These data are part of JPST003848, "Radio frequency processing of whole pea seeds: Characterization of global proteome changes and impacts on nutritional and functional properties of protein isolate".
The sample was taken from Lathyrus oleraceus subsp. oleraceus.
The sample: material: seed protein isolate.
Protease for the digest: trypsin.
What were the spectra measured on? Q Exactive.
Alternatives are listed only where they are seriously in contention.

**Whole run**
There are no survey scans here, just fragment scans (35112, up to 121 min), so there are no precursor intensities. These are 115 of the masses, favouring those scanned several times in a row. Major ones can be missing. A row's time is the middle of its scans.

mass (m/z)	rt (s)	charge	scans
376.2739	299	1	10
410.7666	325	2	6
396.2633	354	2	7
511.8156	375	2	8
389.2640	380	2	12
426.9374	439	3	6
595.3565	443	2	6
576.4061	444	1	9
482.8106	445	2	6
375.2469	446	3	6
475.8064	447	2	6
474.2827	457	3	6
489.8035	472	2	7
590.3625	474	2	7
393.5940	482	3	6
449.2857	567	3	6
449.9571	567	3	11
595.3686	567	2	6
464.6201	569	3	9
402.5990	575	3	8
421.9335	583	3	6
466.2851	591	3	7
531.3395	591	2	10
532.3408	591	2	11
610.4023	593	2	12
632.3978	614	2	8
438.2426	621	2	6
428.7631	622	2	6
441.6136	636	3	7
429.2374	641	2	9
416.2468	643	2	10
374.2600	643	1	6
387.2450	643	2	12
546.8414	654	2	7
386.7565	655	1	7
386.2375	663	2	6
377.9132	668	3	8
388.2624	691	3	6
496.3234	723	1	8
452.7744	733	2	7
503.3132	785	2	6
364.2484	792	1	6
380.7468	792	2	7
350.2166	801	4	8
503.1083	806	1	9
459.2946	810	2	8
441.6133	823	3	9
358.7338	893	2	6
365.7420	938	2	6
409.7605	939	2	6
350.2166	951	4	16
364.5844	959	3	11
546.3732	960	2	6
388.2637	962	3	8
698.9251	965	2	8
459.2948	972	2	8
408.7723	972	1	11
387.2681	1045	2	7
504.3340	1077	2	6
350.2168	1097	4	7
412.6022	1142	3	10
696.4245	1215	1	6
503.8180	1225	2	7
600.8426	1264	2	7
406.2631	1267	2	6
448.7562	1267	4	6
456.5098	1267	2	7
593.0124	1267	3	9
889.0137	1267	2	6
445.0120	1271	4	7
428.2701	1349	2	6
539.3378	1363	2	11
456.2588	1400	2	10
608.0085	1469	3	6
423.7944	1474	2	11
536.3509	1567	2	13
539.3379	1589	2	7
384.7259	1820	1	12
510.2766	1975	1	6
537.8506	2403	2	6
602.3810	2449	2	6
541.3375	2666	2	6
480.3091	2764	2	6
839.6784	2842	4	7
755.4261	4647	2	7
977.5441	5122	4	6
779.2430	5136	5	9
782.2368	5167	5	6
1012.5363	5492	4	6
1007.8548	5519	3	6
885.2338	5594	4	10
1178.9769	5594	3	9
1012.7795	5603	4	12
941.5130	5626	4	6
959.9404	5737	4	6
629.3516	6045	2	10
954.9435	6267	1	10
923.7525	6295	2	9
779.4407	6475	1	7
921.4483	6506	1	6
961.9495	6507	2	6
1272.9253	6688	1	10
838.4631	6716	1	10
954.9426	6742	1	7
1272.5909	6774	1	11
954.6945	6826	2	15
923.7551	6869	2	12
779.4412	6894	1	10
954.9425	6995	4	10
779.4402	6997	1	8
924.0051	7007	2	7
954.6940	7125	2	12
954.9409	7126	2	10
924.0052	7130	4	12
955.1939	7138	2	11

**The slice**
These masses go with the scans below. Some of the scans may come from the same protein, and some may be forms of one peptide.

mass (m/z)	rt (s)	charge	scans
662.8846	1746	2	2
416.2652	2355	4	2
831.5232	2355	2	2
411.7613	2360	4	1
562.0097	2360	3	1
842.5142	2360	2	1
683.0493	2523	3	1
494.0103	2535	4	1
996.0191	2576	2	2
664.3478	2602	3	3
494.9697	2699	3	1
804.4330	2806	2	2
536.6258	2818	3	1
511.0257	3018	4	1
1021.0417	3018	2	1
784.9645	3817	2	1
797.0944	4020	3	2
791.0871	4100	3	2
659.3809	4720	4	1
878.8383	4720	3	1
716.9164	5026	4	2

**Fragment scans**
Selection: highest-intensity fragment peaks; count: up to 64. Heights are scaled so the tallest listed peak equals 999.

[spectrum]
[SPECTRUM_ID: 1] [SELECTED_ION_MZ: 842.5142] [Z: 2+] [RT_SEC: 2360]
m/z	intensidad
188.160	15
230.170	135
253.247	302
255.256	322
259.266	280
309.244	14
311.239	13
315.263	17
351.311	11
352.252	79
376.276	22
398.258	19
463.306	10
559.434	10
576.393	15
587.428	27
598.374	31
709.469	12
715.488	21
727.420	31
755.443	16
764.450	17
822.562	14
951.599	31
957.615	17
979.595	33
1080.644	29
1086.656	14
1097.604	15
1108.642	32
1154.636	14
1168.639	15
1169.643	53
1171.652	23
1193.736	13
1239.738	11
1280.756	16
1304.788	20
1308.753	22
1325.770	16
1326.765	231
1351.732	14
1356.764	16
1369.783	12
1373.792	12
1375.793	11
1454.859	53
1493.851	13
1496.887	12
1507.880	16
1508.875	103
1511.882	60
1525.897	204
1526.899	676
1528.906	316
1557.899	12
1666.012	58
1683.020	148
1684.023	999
Peptide matches:
1) [+229.1629]-K[+229.1629]QIEELSK[+229.1629] plus a sodium ion in place of a proton (+21.982 Da), site not determined [toss-up]
Annotated peaks: 230.17 cleaved tag; 376.28 y1; 463.31 y2; 559.43 a1; 576.39 y3; 587.43 b1; 715.49 b2; 727.42 y4; 957.62 b4; 1080.64 a5; 1097.60 y7; 1108.64 b5; 1280.76 a7; 1308.75 b7; 1684.02 precursor

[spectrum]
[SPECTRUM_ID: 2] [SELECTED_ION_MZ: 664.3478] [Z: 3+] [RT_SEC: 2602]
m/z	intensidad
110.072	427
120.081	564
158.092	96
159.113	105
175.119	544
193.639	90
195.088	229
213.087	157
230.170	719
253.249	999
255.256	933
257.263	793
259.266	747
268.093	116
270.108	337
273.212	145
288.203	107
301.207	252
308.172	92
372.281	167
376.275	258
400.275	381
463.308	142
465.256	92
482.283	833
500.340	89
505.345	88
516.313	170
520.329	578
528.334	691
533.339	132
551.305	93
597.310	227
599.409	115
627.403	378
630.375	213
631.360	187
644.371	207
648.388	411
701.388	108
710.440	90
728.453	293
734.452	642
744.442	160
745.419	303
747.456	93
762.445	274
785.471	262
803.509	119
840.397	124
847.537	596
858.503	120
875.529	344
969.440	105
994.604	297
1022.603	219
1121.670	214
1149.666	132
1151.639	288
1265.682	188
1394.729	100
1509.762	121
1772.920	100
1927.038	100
Peptide matches:
1) [+229.1629]-RFQTLFENEN[+0.9840]GHIR [near certain]
Annotated peaks: 110.07 H immonium; 120.08 F immonium; 158.09 y1-NH3; 175.12 y1; 193.64 b1++; 230.17 cleaved tag; 288.20 y2; 308.17 int(GHI); 465.26 y4-NH3; 482.28 y4; 505.35 a2; 516.31 b2-NH3; 533.34 b2; 597.31 y5; 644.37 b3-NH3; 734.45 a4; 744.44 b4-H2O; 745.42 b4-NH3; 762.45 b4; 840.40 y7; 847.54 a5; 858.50 b5-NH3; 875.53 b5; 969.44 y8; 994.60 a6; 1022.60 b6; 1151.64 b7; 1265.68 b8; 1394.73 b9; 1509.76 b10

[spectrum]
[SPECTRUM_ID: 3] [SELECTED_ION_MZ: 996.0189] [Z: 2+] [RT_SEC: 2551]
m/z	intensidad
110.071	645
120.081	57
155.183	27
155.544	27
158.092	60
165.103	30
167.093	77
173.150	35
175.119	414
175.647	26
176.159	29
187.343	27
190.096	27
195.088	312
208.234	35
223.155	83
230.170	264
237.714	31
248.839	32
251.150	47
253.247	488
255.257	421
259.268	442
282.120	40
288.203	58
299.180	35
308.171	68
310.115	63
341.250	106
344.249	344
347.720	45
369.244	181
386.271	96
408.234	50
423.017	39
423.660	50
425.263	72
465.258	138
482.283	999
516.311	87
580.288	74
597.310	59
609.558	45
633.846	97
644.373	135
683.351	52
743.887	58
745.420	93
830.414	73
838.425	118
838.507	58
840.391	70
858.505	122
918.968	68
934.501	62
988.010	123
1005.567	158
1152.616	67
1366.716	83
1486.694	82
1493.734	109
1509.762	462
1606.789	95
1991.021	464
The same neutral mass as scan 2, in a different charge state. Recurring here: scan 2's b10, y1, y2, y4, y5 and y7.
Peptide matches:
1) [+229.1629]-RFQTLFENEN[+0.9840]GHIR [near certain]
Annotated peaks: 110.07 H immonium; 120.08 F immonium; 158.09 y1-NH3; 167.09 int(GH-CO); 175.12 y1; 195.09 int(GH); 223.16 int(HI-CO); 230.17 cleaved tag; 251.15 int(HI); 288.20 y2; 308.17 int(GHI); 310.12 int(N[+0.9840]GH); 386.27 b1; 408.23 y3-NH3; 425.26 y3; 465.26 y4-NH3; 482.28 y4; 516.31 b2-NH3; 580.29 y5-NH3; 597.31 y5; 644.37 b3-NH3; 745.42 b4-NH3; 840.39 y7; 858.51 b5-NH3; 1005.57 b6-NH3; 1509.76 b10; 1991.02 precursor

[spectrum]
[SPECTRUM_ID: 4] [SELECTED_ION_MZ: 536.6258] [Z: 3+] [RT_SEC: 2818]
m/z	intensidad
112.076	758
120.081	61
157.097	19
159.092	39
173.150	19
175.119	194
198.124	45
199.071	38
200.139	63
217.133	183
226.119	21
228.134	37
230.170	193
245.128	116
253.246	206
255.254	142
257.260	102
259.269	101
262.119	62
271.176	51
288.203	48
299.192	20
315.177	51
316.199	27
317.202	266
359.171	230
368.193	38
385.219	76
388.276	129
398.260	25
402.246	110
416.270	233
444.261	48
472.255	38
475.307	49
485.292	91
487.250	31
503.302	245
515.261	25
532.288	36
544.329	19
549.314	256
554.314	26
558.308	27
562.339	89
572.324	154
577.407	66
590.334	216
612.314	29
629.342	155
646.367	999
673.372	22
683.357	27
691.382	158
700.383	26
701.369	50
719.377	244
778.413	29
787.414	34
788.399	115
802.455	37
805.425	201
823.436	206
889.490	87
Peptide matches:
1) [+229.1629]-SVSSRSEPFNLR [very likely]
Annotated peaks: 120.08 F immonium; 175.12 y1; 200.14 int(NL-CO); 217.13 int(PF-CO); 228.13 int(NL); 230.17 cleaved tag; 245.13 int(PF); 262.12 int(FN); 271.18 y2-NH3; 288.20 y2; 315.18 y5-NH3++; 317.20 b1; 359.17 int(PFN); 385.22 y3-NH3; 388.28 a2; 398.26 b2-H2O; 402.25 y3; 416.27 b2; 472.26 int(PFNL); 475.31 a3; 485.29 b3-H2O; 503.30 b3; 532.29 y4-NH3; 549.31 y4; 562.34 a4; 572.32 b4-H2O; 590.33 b4; 629.34 y5-NH3; 646.37 y5

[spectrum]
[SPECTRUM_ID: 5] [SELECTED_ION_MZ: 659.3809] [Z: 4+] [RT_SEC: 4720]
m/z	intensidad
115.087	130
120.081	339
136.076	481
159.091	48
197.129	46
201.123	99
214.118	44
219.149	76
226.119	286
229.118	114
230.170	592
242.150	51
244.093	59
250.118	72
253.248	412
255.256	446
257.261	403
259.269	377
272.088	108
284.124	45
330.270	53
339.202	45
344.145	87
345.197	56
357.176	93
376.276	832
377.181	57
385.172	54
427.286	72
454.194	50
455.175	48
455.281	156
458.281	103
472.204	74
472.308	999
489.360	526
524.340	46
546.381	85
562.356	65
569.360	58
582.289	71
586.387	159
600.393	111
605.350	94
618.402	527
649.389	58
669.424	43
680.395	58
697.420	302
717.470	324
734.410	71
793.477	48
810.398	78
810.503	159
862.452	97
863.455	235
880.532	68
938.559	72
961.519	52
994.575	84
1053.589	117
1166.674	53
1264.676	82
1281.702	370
Peptide matches:
1) K[+229.1629]NPQLQDLDIFVNYVEIK[+229.1629] [likely]
2) [+229.1629]-KNPQLQDLDIFVNYVEIK[+229.1629] [long shot]
Annotated peaks for the leading candidate: 120.08 F immonium; 136.08 Y immonium; 201.12 int(DL-CO); 214.12 int(VN); 226.12 int(PQ); 229.12 int(DL); 230.17 cleaved tag; 242.15 int(QL); 244.09 int(QD); 330.27 a1; 339.20 int(PQL); 344.15 int(DLD); 357.18 int(LQD); 376.28 y1; 377.18 int(VNY); 455.28 b2-NH3; 472.20 int(QDLD); 472.31 b2; 489.36 y2; 569.36 b3; 582.29 int(PQLQD); 600.39 y3-H2O; 618.40 y3; 669.42 a4; 680.40 b4-NH3; 697.42 b4; 717.47 y4; 793.48 b5-NH3; 810.50 b5; 880.53 y5; 938.56 b6; 994.58 y6; 1053.59 b7; 1166.67 b8; 1264.68 b9-NH3; 1281.70 b9

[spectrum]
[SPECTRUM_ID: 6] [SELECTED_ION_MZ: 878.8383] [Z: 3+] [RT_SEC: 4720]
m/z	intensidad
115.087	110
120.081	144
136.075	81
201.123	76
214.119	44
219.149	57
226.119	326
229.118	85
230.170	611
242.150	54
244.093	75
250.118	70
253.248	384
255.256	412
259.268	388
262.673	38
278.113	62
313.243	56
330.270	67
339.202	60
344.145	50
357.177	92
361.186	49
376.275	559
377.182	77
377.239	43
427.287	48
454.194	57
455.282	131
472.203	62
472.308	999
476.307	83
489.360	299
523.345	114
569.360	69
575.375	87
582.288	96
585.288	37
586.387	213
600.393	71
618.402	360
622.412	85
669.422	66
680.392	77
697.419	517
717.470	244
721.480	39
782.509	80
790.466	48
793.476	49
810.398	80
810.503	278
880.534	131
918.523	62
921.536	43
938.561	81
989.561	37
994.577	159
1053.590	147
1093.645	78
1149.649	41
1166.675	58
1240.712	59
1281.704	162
Peptide matches:
1) K[+229.1629]NPQLQDLDIFVNYVEIK[+229.1629] [likely]
2) [+229.1629]-KNPQLQDLDIFVNYVEIK[+229.1629] [long shot]
Annotated peaks for the leading candidate: 120.08 F immonium; 136.08 Y immonium; 201.12 int(DL-CO); 214.12 int(VN); 226.12 int(PQ); 229.12 int(DL); 230.17 cleaved tag; 242.15 int(QL); 244.09 int(QD); 250.12 int(NY-CO); 278.11 int(NY); 330.27 a1; 339.20 int(PQL); 344.15 int(DLD); 357.18 int(LQD); 361.19 int(FVN); 376.28 y1; 377.18 int(VNY); 455.28 b2-NH3; 472.20 int(QDLD); 472.31 b2; 489.36 y2; 569.36 b3; 582.29 int(PQLQD); 600.39 y3-H2O; 618.40 y3; 669.42 a4; 680.39 b4-NH3; 697.42 b4; 717.47 y4; 782.51 a5; 793.48 b5-NH3; 810.50 b5; 880.53 y5; 921.54 b6-NH3; 938.56 b6; 994.58 y6; 1053.59 b7; 1093.65 y7; 1149.65 b8-NH3; 1166.68 b8; 1240.71 y8; 1281.70 b9

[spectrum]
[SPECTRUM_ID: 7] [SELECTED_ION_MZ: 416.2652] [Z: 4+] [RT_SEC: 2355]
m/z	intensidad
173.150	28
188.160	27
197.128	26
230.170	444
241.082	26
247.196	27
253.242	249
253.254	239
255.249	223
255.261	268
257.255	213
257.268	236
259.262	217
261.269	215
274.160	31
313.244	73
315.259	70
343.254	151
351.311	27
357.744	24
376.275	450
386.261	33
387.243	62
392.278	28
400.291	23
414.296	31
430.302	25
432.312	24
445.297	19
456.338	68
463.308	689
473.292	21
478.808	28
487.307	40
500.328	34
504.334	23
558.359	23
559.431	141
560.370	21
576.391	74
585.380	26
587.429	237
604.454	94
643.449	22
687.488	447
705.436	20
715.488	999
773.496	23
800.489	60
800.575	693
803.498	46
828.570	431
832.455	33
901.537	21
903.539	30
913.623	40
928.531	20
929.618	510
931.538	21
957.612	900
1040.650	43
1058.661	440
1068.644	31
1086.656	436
Peptide matches:
1) [+229.1629]-K[+229.1629]QIEELSK[+229.1629] [near certain]
Annotated peaks: 230.17 cleaved tag; 376.28 y1; 445.30 y2-H2O; 463.31 y2; 559.43 a1; 576.39 y3; 587.43 b1; 687.49 a2; 705.44 y4; 715.49 b2; 800.58 a3; 828.57 b3; 929.62 a4; 957.61 b4; 1058.66 a5; 1068.64 b5-H2O; 1086.66 b5

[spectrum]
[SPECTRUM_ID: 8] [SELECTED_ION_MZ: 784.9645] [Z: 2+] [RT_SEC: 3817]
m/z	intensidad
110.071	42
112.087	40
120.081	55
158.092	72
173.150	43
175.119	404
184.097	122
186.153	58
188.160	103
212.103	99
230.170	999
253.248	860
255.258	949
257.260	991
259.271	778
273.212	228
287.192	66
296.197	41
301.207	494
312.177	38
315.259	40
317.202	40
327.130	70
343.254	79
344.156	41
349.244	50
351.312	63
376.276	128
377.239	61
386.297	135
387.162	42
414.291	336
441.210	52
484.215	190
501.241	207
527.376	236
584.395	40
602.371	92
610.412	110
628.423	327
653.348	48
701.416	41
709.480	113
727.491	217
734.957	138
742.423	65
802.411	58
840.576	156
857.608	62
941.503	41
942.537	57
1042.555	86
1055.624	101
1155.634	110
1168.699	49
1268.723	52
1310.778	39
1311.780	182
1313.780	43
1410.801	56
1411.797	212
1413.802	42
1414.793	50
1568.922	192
Peptide matches:
1) [+229.1629]-AILTVLK[+100.0160]PNDR [very likely]
Annotated peaks: 112.09 R-NH3 immonium; 158.09 y1-NH3; 175.12 y1; 230.17 cleaved tag; 273.21 a1; 301.21 b1; 327.13 int(PND); 386.30 a2; 387.16 y3-NH3; 414.29 b2; 484.22 y4-NH3; 501.24 y4; 527.38 b3; 610.41 b4-H2O; 628.42 b4; 709.48 b5-H2O; 727.49 b5; 840.58 b6; 941.50 y7; 1042.56 y8; 1155.63 y9; 1268.72 y10; 1568.92 precursor

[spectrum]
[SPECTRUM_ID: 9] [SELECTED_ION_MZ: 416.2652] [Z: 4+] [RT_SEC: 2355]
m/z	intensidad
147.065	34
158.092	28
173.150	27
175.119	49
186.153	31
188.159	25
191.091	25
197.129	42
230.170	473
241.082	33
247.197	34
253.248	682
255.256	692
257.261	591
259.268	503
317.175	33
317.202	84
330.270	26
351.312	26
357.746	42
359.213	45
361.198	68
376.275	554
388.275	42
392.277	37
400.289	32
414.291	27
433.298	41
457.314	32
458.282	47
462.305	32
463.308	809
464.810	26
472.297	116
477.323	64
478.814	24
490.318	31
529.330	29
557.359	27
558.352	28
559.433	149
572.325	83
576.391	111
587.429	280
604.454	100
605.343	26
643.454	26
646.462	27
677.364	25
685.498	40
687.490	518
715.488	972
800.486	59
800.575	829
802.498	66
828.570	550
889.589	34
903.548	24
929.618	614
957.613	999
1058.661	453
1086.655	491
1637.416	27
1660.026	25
The same precursor as scan 7 and at about the same time. The peaks in common include that scan's b1, b2, b3, b4, b5, y1, y2 and y3.
Peptide matches:
1) [+229.1629]-K[+229.1629]QIEELSK[+229.1629] [near certain]
Annotated peaks: 230.17 cleaved tag; 376.28 y1; 463.31 y2; 559.43 a1; 576.39 y3; 587.43 b1; 687.49 a2; 715.49 b2; 800.58 a3; 828.57 b3; 929.62 a4; 957.61 b4; 1058.66 a5; 1086.66 b5

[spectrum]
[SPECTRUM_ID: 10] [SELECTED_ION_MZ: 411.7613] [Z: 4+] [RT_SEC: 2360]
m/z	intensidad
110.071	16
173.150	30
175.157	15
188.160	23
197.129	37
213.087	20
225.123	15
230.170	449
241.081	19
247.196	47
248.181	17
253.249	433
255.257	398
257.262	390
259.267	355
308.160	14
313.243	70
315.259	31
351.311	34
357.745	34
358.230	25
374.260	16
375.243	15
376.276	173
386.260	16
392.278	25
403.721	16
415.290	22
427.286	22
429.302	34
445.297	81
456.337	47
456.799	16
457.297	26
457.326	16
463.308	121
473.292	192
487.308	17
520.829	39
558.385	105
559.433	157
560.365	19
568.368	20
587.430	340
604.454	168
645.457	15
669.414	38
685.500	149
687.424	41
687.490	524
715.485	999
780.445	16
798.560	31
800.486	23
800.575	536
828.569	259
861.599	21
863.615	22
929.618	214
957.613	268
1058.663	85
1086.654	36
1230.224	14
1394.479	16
Compared with scan 7, this peptide measures about 18.02 Da lighter. The peaks in common include scan 7's b1, b2, b3, b4, b5 and y1. Moved by the same mass: scan 7's y2 to 445.30, y3 to 558.39, y4 to 687.42.
Peptide matches:
1) [+229.1629]-K[+229.1629]QIEELS[-18.0106]K[+229.1629] [very likely]
Annotated peaks: 230.17 cleaved tag; 376.28 y1; 427.29 y2-H2O; 445.30 y2; 558.39 y3; 559.43 a1; 587.43 b1; 669.41 y4-H2O; 687.42 y4; 687.49 a2; 715.49 b2; 800.58 a3; 828.57 b3; 929.62 a4; 957.61 b4; 1058.66 a5; 1086.65 b5

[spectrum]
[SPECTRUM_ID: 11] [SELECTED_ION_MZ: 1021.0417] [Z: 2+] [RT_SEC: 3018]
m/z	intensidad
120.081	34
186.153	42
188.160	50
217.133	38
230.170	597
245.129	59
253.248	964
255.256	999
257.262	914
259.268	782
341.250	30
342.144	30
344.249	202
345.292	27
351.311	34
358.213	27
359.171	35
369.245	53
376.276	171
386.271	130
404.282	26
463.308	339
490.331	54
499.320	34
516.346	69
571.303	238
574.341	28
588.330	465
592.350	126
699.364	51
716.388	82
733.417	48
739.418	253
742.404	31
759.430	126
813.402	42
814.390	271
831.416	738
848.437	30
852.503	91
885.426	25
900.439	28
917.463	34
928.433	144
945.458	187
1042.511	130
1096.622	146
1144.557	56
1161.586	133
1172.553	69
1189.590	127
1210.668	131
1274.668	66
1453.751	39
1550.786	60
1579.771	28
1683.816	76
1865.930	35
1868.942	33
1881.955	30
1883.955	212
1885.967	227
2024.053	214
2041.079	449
Peptide matches:
1) [+229.1629]-RSDQDNPFIFESK[+229.1629] [near certain]
Annotated peaks: 120.08 F immonium; 230.17 cleaved tag; 358.21 int(PFI); 359.17 int(NPF); 376.28 y1; 386.27 b1; 463.31 y2; 571.30 b3-NH3; 574.34 y3-H2O; 588.33 b3; 592.35 y3; 699.36 b4-NH3; 716.39 b4; 739.42 y4; 813.40 b5-H2O; 814.39 b5-NH3; 831.42 b5; 852.50 y5; 917.46 a6; 928.43 b6-NH3; 945.46 b6; 1042.51 b7; 1096.62 y7; 1161.59 a8; 1172.55 b8-NH3; 1189.59 b8; 1210.67 y8; 1453.75 y10; 2041.08 precursor

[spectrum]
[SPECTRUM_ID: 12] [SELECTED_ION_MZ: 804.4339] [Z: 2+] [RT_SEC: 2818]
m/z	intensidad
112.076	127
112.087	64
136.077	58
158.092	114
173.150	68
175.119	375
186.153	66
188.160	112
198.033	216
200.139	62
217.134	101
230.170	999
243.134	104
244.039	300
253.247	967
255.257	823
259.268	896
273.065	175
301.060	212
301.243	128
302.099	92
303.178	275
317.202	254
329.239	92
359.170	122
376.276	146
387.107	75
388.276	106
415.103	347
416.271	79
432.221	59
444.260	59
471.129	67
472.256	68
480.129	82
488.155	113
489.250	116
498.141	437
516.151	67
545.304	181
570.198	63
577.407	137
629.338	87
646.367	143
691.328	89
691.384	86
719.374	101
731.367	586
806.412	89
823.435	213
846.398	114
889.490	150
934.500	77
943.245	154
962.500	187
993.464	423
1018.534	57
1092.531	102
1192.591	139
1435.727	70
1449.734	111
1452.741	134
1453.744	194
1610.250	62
Same neutral mass as scan 4, in a different charge state and at about the same time. Shared peaks include scan 4's b1, b2, y1 and y5.
Peptide matches:
1) [+229.1629]-SVSSRSEPFNLR [very likely]
Annotated peaks: 112.09 R-NH3 immonium; 158.09 y1-NH3; 175.12 y1; 230.17 cleaved tag; 317.20 b1; 388.28 a2; 416.27 b2; 629.34 y5-NH3; 646.37 y5; 1018.53 y8

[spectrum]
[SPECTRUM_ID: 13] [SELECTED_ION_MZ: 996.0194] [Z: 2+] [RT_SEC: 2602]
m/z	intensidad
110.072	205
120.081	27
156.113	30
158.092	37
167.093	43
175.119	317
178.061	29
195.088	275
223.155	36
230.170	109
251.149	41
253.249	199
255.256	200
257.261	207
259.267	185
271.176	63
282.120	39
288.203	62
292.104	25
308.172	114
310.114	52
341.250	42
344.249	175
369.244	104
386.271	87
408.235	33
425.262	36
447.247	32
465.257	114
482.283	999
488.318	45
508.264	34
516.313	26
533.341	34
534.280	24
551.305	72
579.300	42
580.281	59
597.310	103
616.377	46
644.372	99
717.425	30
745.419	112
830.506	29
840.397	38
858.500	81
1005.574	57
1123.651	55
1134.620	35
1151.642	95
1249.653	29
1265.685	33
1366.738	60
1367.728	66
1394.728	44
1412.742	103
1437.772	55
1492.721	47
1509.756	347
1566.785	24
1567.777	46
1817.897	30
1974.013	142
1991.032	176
Same precursor as scan 3. Shared peaks include that scan's b1, b10, y1, y2, y3, y4, y5 and y7.
Peptide matches:
1) [+229.1629]-RFQTLFENEN[+0.9840]GHIR [near certain]
Annotated peaks: 110.07 H immonium; 120.08 F immonium; 158.09 y1-NH3; 167.09 int(GH-CO); 175.12 y1; 195.09 int(GH); 223.16 int(HI-CO); 230.17 cleaved tag; 251.15 int(HI); 271.18 y2-NH3; 288.20 y2; 308.17 int(GHI); 310.11 int(N[+0.9840]GH); 386.27 b1; 408.24 y3-NH3; 425.26 y3; 465.26 y4-NH3; 482.28 y4; 516.31 b2-NH3; 533.34 b2; 580.28 y5-NH3; 597.31 y5; 644.37 b3-NH3; 745.42 b4-NH3; 840.40 y7; 858.50 b5-NH3; 1005.57 b6-NH3; 1123.65 a7; 1134.62 b7-NH3; 1151.64 b7; 1265.69 b8; 1366.74 a9; 1394.73 b9; 1492.72 b10-NH3; 1509.76 b10; 1566.79 b11; 1567.78 b11 iso1; 1991.03 precursor

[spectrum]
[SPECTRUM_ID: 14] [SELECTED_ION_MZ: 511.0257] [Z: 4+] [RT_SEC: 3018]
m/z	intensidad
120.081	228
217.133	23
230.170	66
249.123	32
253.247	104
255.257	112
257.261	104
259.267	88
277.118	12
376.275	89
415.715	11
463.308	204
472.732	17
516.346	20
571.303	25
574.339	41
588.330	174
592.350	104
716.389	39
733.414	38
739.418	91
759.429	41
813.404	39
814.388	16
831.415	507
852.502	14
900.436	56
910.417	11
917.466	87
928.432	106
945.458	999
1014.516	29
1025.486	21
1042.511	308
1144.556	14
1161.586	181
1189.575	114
The same neutral mass as scan 11, in a different charge state and at about the same time. The peaks in common include scan 11's b6, b7, b8, y1, y2, y3, y4 and y5.
Peptide matches:
1) [+229.1629]-RSDQDNPFIFESK[+229.1629] [near certain]
Annotated peaks: 120.08 F immonium; 230.17 cleaved tag; 249.12 int(FE-CO); 277.12 int(FE); 376.28 y1; 463.31 y2; 571.30 b3-NH3; 574.34 y3-H2O; 588.33 b3; 592.35 y3; 716.39 b4; 739.42 y4; 813.40 b5-H2O; 814.39 b5-NH3; 831.42 b5; 852.50 y5; 917.47 a6; 928.43 b6-NH3; 945.46 b6; 1014.52 a7; 1025.49 b7-NH3; 1042.51 b7; 1161.59 a8; 1189.58 b8

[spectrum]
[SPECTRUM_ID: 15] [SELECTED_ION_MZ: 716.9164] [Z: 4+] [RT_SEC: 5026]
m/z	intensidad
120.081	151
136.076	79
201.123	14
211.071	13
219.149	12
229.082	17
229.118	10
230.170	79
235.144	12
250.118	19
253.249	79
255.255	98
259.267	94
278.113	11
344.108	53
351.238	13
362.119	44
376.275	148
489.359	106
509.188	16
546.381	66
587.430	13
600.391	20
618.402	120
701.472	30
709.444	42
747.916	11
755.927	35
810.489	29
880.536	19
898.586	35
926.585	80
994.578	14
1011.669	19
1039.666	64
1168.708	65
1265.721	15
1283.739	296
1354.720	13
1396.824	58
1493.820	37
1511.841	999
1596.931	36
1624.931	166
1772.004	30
Peptide matches:
1) [+229.1629]-K[+229.1629]NPQLQ[+0.9840]DLDIFVNYVEIK[+229.1629] [near certain]
Annotated peaks: 120.08 F immonium; 136.08 Y immonium; 201.12 int(DL-CO); 229.12 int(DL); 230.17 cleaved tag; 250.12 int(NY-CO); 278.11 int(NY); 351.24 b2++; 376.28 y1; 489.36 y2; 587.43 b1; 600.39 y3-H2O; 618.40 y3; 701.47 b2; 747.92 b9-NH3++; 880.54 y5; 898.59 a4; 926.59 b4; 994.58 y6; 1011.67 a5; 1039.67 b5; 1168.71 b6; 1265.72 b7-H2O; 1283.74 b7; 1396.82 b8; 1493.82 b9-H2O; 1511.84 b9; 1596.93 a10; 1624.93 b10; 1772.00 b11

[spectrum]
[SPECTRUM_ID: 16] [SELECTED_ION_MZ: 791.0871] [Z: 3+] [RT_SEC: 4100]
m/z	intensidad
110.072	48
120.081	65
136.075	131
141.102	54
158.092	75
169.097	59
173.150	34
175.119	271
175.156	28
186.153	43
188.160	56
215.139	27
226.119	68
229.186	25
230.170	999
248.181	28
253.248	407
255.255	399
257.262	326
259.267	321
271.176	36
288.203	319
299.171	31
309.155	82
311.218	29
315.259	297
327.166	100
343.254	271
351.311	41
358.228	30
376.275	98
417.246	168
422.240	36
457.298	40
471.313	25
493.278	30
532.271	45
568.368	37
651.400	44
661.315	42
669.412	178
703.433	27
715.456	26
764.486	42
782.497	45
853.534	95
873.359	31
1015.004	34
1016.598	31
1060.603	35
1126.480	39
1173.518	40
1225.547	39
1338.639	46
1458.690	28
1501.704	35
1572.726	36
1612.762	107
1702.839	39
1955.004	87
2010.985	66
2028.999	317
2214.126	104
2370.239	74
Peptide matches:
1) [+229.1629]-LPAGTIAYLVNRD[-18.0106]DEDELR [toss-up]
2) [+229.1629]-LPAGTIAYLVNRDD[-18.0106]EDELR [toss-up]
Annotated peaks for the leading candidate: 136.08 Y immonium; 141.10 int(PA-CO); 158.09 y1-NH3; 169.10 int(PA); 175.12 y1; 215.14 int(TI); 226.12 int(PAG); 230.17 cleaved tag; 271.18 y2-NH3; 288.20 y2; 315.26 a1; 327.17 int(PAGT); 343.25 b1; 417.25 y3; 532.27 y4; 568.37 b4; 651.40 b5-H2O; 661.32 y5; 669.41 b5; 764.49 b6-H2O; 782.50 b6; 853.53 b7; 873.36 y7; 1015.00 y18++; 1016.60 b8; 1126.48 y9-NH3; 1225.55 y10-NH3; 1338.64 y11-NH3; 1501.70 y12-NH3; 1572.73 y13-NH3; 1702.84 y14; 1955.00 b16; 2010.99 y18-H2O; 2029.00 y18

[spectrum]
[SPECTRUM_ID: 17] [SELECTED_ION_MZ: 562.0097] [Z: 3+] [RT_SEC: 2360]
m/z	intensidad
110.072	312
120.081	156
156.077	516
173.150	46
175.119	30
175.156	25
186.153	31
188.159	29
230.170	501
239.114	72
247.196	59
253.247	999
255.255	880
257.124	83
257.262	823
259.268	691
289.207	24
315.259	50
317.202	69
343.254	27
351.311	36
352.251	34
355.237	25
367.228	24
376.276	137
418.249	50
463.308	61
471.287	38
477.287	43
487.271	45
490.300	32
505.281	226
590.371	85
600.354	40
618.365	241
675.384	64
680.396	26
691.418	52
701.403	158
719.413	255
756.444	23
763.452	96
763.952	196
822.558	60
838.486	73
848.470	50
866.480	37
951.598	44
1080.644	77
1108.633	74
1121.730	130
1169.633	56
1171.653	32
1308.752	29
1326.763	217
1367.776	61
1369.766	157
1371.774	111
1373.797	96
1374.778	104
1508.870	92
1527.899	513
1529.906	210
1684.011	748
Peptide matches: none found

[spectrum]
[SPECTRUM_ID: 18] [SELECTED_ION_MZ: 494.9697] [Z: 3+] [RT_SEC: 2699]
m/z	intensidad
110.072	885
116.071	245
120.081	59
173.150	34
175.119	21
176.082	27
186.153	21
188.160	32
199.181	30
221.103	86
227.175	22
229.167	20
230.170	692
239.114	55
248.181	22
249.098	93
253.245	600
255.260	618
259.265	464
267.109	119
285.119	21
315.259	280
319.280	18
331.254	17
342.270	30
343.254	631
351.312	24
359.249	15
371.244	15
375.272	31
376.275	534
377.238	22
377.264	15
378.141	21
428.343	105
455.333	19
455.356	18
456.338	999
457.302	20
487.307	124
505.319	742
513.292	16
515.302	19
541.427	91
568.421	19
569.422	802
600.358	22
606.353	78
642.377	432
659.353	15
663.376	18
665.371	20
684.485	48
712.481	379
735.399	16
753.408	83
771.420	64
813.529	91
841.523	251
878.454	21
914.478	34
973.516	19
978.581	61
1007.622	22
Peptide matches:
1) [+229.1629]-ILLE[+14.0157]EHEK[+229.1629] [very likely]
Annotated peaks: 110.07 H immonium; 199.18 int(LL-CO); 227.18 int(LL); 230.17 cleaved tag; 239.11 int(EH-CO); 249.10 int(EH-H2O); 267.11 int(EH); 315.26 a1; 343.25 b1; 359.25 y1-NH3; 376.28 y1; 428.34 a2; 456.34 b2; 487.31 y2-H2O; 505.32 y2; 541.43 a3; 569.42 b3; 642.38 y3; 684.49 a4; 712.48 b4; 753.41 y4-H2O; 771.42 y4; 813.53 a5; 841.52 b5; 914.48 y5; 978.58 b6

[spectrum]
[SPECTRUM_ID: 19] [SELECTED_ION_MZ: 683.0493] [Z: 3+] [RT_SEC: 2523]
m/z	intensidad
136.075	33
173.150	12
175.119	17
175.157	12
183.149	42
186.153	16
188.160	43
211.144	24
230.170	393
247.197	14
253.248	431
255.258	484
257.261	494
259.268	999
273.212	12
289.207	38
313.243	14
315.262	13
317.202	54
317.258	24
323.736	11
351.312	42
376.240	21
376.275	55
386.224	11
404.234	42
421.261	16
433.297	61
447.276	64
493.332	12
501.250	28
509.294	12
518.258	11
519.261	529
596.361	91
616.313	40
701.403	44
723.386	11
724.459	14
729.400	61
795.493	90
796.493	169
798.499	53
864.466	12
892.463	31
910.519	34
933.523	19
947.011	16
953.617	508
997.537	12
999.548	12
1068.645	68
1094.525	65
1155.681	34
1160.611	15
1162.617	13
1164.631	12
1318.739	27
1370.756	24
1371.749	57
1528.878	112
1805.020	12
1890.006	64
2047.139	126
Peptide matches:
1) [+229.1629]-SSDPIYSN[+0.9840]K[+229.1629]YGK[+229.1629] [near certain]
Annotated peaks: 136.08 Y immonium; 230.17 cleaved tag; 289.21 a1; 317.20 b1; 376.24 a2; 376.28 y1; 386.22 b2-H2O; 404.23 b2; 433.30 y2; 501.25 b3-H2O; 519.26 b3; 596.36 y3; 616.31 b4; 701.40 a5; 723.39 int(YSN[+0.9840]K[+229.1629]); 729.40 b5; 864.47 a6; 892.46 b6; 933.52 int(PIYSN[+0.9840]K[+229.1629]); 953.62 y4; 1068.65 y5; 1094.53 b8; 1155.68 y6; 1318.74 y7; 1528.88 y9; 2047.14 precursor

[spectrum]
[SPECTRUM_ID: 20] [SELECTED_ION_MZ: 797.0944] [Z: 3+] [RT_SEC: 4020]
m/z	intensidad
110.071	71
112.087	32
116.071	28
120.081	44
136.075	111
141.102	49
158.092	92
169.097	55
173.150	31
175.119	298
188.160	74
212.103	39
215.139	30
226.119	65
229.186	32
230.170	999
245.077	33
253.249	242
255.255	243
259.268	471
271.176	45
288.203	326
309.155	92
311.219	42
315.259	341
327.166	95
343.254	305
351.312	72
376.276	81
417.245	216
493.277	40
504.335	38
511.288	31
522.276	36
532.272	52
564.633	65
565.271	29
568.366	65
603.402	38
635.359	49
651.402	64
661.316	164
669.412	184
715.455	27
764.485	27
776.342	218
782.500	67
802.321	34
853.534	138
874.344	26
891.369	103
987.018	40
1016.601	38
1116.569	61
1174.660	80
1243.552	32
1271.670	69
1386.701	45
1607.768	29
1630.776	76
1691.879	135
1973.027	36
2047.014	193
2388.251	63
Peptide matches:
1) [+229.1629]-LPAGTIAYLVNRDDEDELR [near certain]
Annotated peaks: 112.09 R-NH3 immonium; 136.08 Y immonium; 141.10 int(PA-CO); 158.09 y1-NH3; 169.10 int(PA); 175.12 y1; 215.14 int(TI); 226.12 int(PAG); 230.17 cleaved tag; 245.08 int(DE); 271.18 y2-NH3; 288.20 y2; 315.26 a1; 327.17 int(PAGT); 343.25 b1; 417.25 y3; 511.29 int(PAGTIA); 532.27 y4; 568.37 b4; 651.40 b5-H2O; 661.32 y5; 669.41 b5; 764.49 b6-H2O; 776.34 y6; 782.50 b6; 853.53 b7; 874.34 y7-NH3; 891.37 y7; 987.02 b16++; 1016.60 b8; 1243.55 y10-NH3; 1607.77 y13; 1973.03 b16; 2047.01 y18

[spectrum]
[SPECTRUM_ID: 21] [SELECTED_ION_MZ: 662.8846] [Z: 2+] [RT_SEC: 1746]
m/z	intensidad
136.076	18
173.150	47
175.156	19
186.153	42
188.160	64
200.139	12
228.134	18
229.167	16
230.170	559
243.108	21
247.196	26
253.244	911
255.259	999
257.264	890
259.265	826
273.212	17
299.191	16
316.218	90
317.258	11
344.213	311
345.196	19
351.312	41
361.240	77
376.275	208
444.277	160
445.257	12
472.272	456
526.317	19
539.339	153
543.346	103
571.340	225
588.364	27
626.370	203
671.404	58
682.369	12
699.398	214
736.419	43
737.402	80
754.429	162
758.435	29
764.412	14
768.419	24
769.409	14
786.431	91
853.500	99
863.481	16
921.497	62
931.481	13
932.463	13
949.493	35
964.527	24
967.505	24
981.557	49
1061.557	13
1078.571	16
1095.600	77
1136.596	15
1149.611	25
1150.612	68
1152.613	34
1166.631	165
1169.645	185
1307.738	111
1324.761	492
Peptide matches:
1) [+229.1629]-NQVQSYK[+229.1629] [near certain]
Annotated peaks: 136.08 Y immonium; 230.17 cleaved tag; 316.22 a1; 344.21 b1; 376.28 y1; 444.28 a2; 472.27 b2; 539.34 y2; 543.35 a3; 571.34 b3; 626.37 y3; 671.40 a4; 682.37 b4-NH3; 699.40 b4; 736.42 y4-H2O; 737.40 y4-NH3; 754.43 y4; 758.44 a5; 768.42 b5-H2O; 769.41 b5-NH3; 786.43 b5; 853.50 y5; 921.50 a6; 931.48 b6-H2O; 932.46 b6-NH3; 949.49 b6; 964.53 y6-NH3; 981.56 y6; 1324.76 precursor

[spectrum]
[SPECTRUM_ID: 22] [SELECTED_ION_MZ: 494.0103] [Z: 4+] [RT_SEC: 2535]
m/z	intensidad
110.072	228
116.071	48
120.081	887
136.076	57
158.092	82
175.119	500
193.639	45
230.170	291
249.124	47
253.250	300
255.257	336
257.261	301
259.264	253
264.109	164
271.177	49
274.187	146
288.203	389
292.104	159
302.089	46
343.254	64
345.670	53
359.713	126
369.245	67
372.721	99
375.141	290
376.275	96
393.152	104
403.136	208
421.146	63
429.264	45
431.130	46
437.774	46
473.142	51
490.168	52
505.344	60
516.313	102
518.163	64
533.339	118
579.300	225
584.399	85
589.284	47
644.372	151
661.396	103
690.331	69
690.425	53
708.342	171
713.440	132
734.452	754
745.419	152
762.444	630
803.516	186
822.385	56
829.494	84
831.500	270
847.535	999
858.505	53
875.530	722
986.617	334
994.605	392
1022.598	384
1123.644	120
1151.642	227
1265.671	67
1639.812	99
Against scan 2, the neutral mass is about 18.01 Da lighter. The peaks in common include scan 2's b1++, b2, b4, b5, b6, b7, y1 and y2. Moved by the same mass: that scan's y5 to 579.30, y7 to 822.39.
Peptide matches:
1) [+229.1629]-RFQTLFENEN[-17.0265]GHIR [likely]
Annotated peaks: 110.07 H immonium; 120.08 F immonium; 158.09 y1-NH3; 175.12 y1; 193.64 b1++; 230.17 cleaved tag; 271.18 y2-NH3; 288.20 y2; 292.10 int(N[-17.0265]GH); 345.67 y6-H2O++; 372.72 b4-H2O++; 421.15 int(EN[-17.0265]GH); 429.26 b5-H2O++; 505.34 a2; 516.31 b2-NH3; 533.34 b2; 579.30 y5; 644.37 b3-NH3; 661.40 b3; 690.33 y6-H2O; 708.34 y6; 734.45 a4; 745.42 b4-NH3; 762.44 b4; 822.39 y7; 847.54 a5; 858.51 b5-NH3; 875.53 b5; 994.61 a6; 1022.60 b6; 1123.64 a7; 1151.64 b7

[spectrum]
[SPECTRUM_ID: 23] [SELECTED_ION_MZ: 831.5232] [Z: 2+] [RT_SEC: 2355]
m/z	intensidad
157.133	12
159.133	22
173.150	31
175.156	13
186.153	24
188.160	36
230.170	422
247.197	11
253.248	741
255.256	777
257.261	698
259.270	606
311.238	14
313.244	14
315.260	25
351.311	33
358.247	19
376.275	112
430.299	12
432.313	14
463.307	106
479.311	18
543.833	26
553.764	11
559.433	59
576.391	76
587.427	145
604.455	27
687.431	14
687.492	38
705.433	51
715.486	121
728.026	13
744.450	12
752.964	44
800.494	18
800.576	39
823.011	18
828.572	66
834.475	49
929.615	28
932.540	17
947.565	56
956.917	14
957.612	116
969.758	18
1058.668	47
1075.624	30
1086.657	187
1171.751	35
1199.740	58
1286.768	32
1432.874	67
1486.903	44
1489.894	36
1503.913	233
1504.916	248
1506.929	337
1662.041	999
Same neutral mass as scan 7, at another charge and at about the same time. Recurring here: scan 7's b2, b3, b4, b5, y1, y2, y3 and y4.
Peptide matches:
1) [+229.1629]-K[+229.1629]QIEELSK[+229.1629] [near certain]
Annotated peaks: 230.17 cleaved tag; 376.28 y1; 463.31 y2; 479.31 b4++; 543.83 b5++; 559.43 a1; 576.39 y3; 587.43 b1; 687.49 a2; 705.43 y4; 715.49 b2; 800.58 a3; 823.01 precursor-NH3++; 828.57 b3; 834.48 y5; 929.62 a4; 947.57 y6; 957.61 b4; 1075.62 y7; 1086.66 b5; 1171.75 a6; 1199.74 b6; 1286.77 b7; 1662.04 precursor

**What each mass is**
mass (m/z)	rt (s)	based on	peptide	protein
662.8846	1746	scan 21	[+229.1629]-NQVQSYK[+229.1629]	a variant or close relative of Cupin type-1 domain-containing protein (A0A9D5AEW2)
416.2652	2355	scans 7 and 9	[+229.1629]-K[+229.1629]QIEELSK[+229.1629]	Cupin type-1 domain-containing protein (A0A9D5AEW2)
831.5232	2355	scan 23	[+229.1629]-K[+229.1629]QIEELSK[+229.1629]	Cupin type-1 domain-containing protein (A0A9D5AEW2)
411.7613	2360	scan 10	[+229.1629]-K[+229.1629]QIEELS[-18.0106]K[+229.1629]	Cupin type-1 domain-containing protein (A0A9D5AEW2)
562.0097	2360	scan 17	unlabelled	-
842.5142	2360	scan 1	[+229.1629]-K[+229.1629]QIEELSK[+229.1629] with a sodium ion in place of a proton (+21.982 Da) (unlocalised) (only a guess)	Cupin type-1 domain-containing protein (A0A9D5AEW2), if the peptide is right
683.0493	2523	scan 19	[+229.1629]-SSDPIYSN[+0.9840]K[+229.1629]YGK[+229.1629]	Cupin type-1 domain-containing protein (A0A9D5AEW2)
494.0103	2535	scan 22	[+229.1629]-RFQTLFENEN[-17.0265]GHIR (uncertain)	Cupin type-1 domain-containing protein (A0A9D5AEW2), if the peptide is right
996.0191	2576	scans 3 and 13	[+229.1629]-RFQTLFENEN[+0.9840]GHIR	Cupin type-1 domain-containing protein (A0A9D5AEW2)
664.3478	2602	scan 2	[+229.1629]-RFQTLFENEN[+0.9840]GHIR	Cupin type-1 domain-containing protein (A0A9D5AEW2)
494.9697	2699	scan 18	[+229.1629]-ILLE[+14.0157]EHEK[+229.1629]	Cupin type-1 domain-containing protein (A0A9D5AEW2)
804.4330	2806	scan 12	[+229.1629]-SVSSRSEPFNLR	Cupin type-1 domain-containing protein (A0A9D5AEW2)
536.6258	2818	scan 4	[+229.1629]-SVSSRSEPFNLR	Cupin type-1 domain-containing protein (A0A9D5AEW2)
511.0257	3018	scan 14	[+229.1629]-RSDQDNPFIFESK[+229.1629]	Cupin type-1 domain-containing protein (A0A9D5AEW2)
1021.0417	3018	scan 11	[+229.1629]-RSDQDNPFIFESK[+229.1629]	Cupin type-1 domain-containing protein (A0A9D5AEW2)
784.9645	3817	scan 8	[+229.1629]-AILTVLK[+100.0160]PNDR	Cupin type-1 domain-containing protein (A0A9D5AEW2)
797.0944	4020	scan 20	[+229.1629]-LPAGTIAYLVNRDDEDELR	Cupin type-1 domain-containing protein (A0A9D5AEW2)
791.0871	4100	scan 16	[+229.1629]-LPAGTIAYLVNRD[-18.0106]DEDELR (site uncertain)	Cupin type-1 domain-containing protein (A0A9D5AEW2)
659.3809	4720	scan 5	K[+229.1629]NPQLQDLDIFVNYVEIK[+229.1629] (site uncertain)	Cupin type-1 domain-containing protein (A0A9D5AEW2)
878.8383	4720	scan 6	K[+229.1629]NPQLQDLDIFVNYVEIK[+229.1629] (site uncertain)	Cupin type-1 domain-containing protein (A0A9D5AEW2)
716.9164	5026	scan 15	[+229.1629]-K[+229.1629]NPQLQ[+0.9840]DLDIFVNYVEIK[+229.1629]	Cupin type-1 domain-containing protein (A0A9D5AEW2)

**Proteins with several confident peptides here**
- Scans 2, 3, 4, 5, 6, 7, 8, 9, 10, 11, 12, 13, 14, 15, 16, 18, 19, 20, 21 and 23: 10 peptides of Cupin type-1 domain-containing protein (KIW84_050650, A0A9D5AEW2) or of its close relatives. Scans 1 and 22 may belong here too.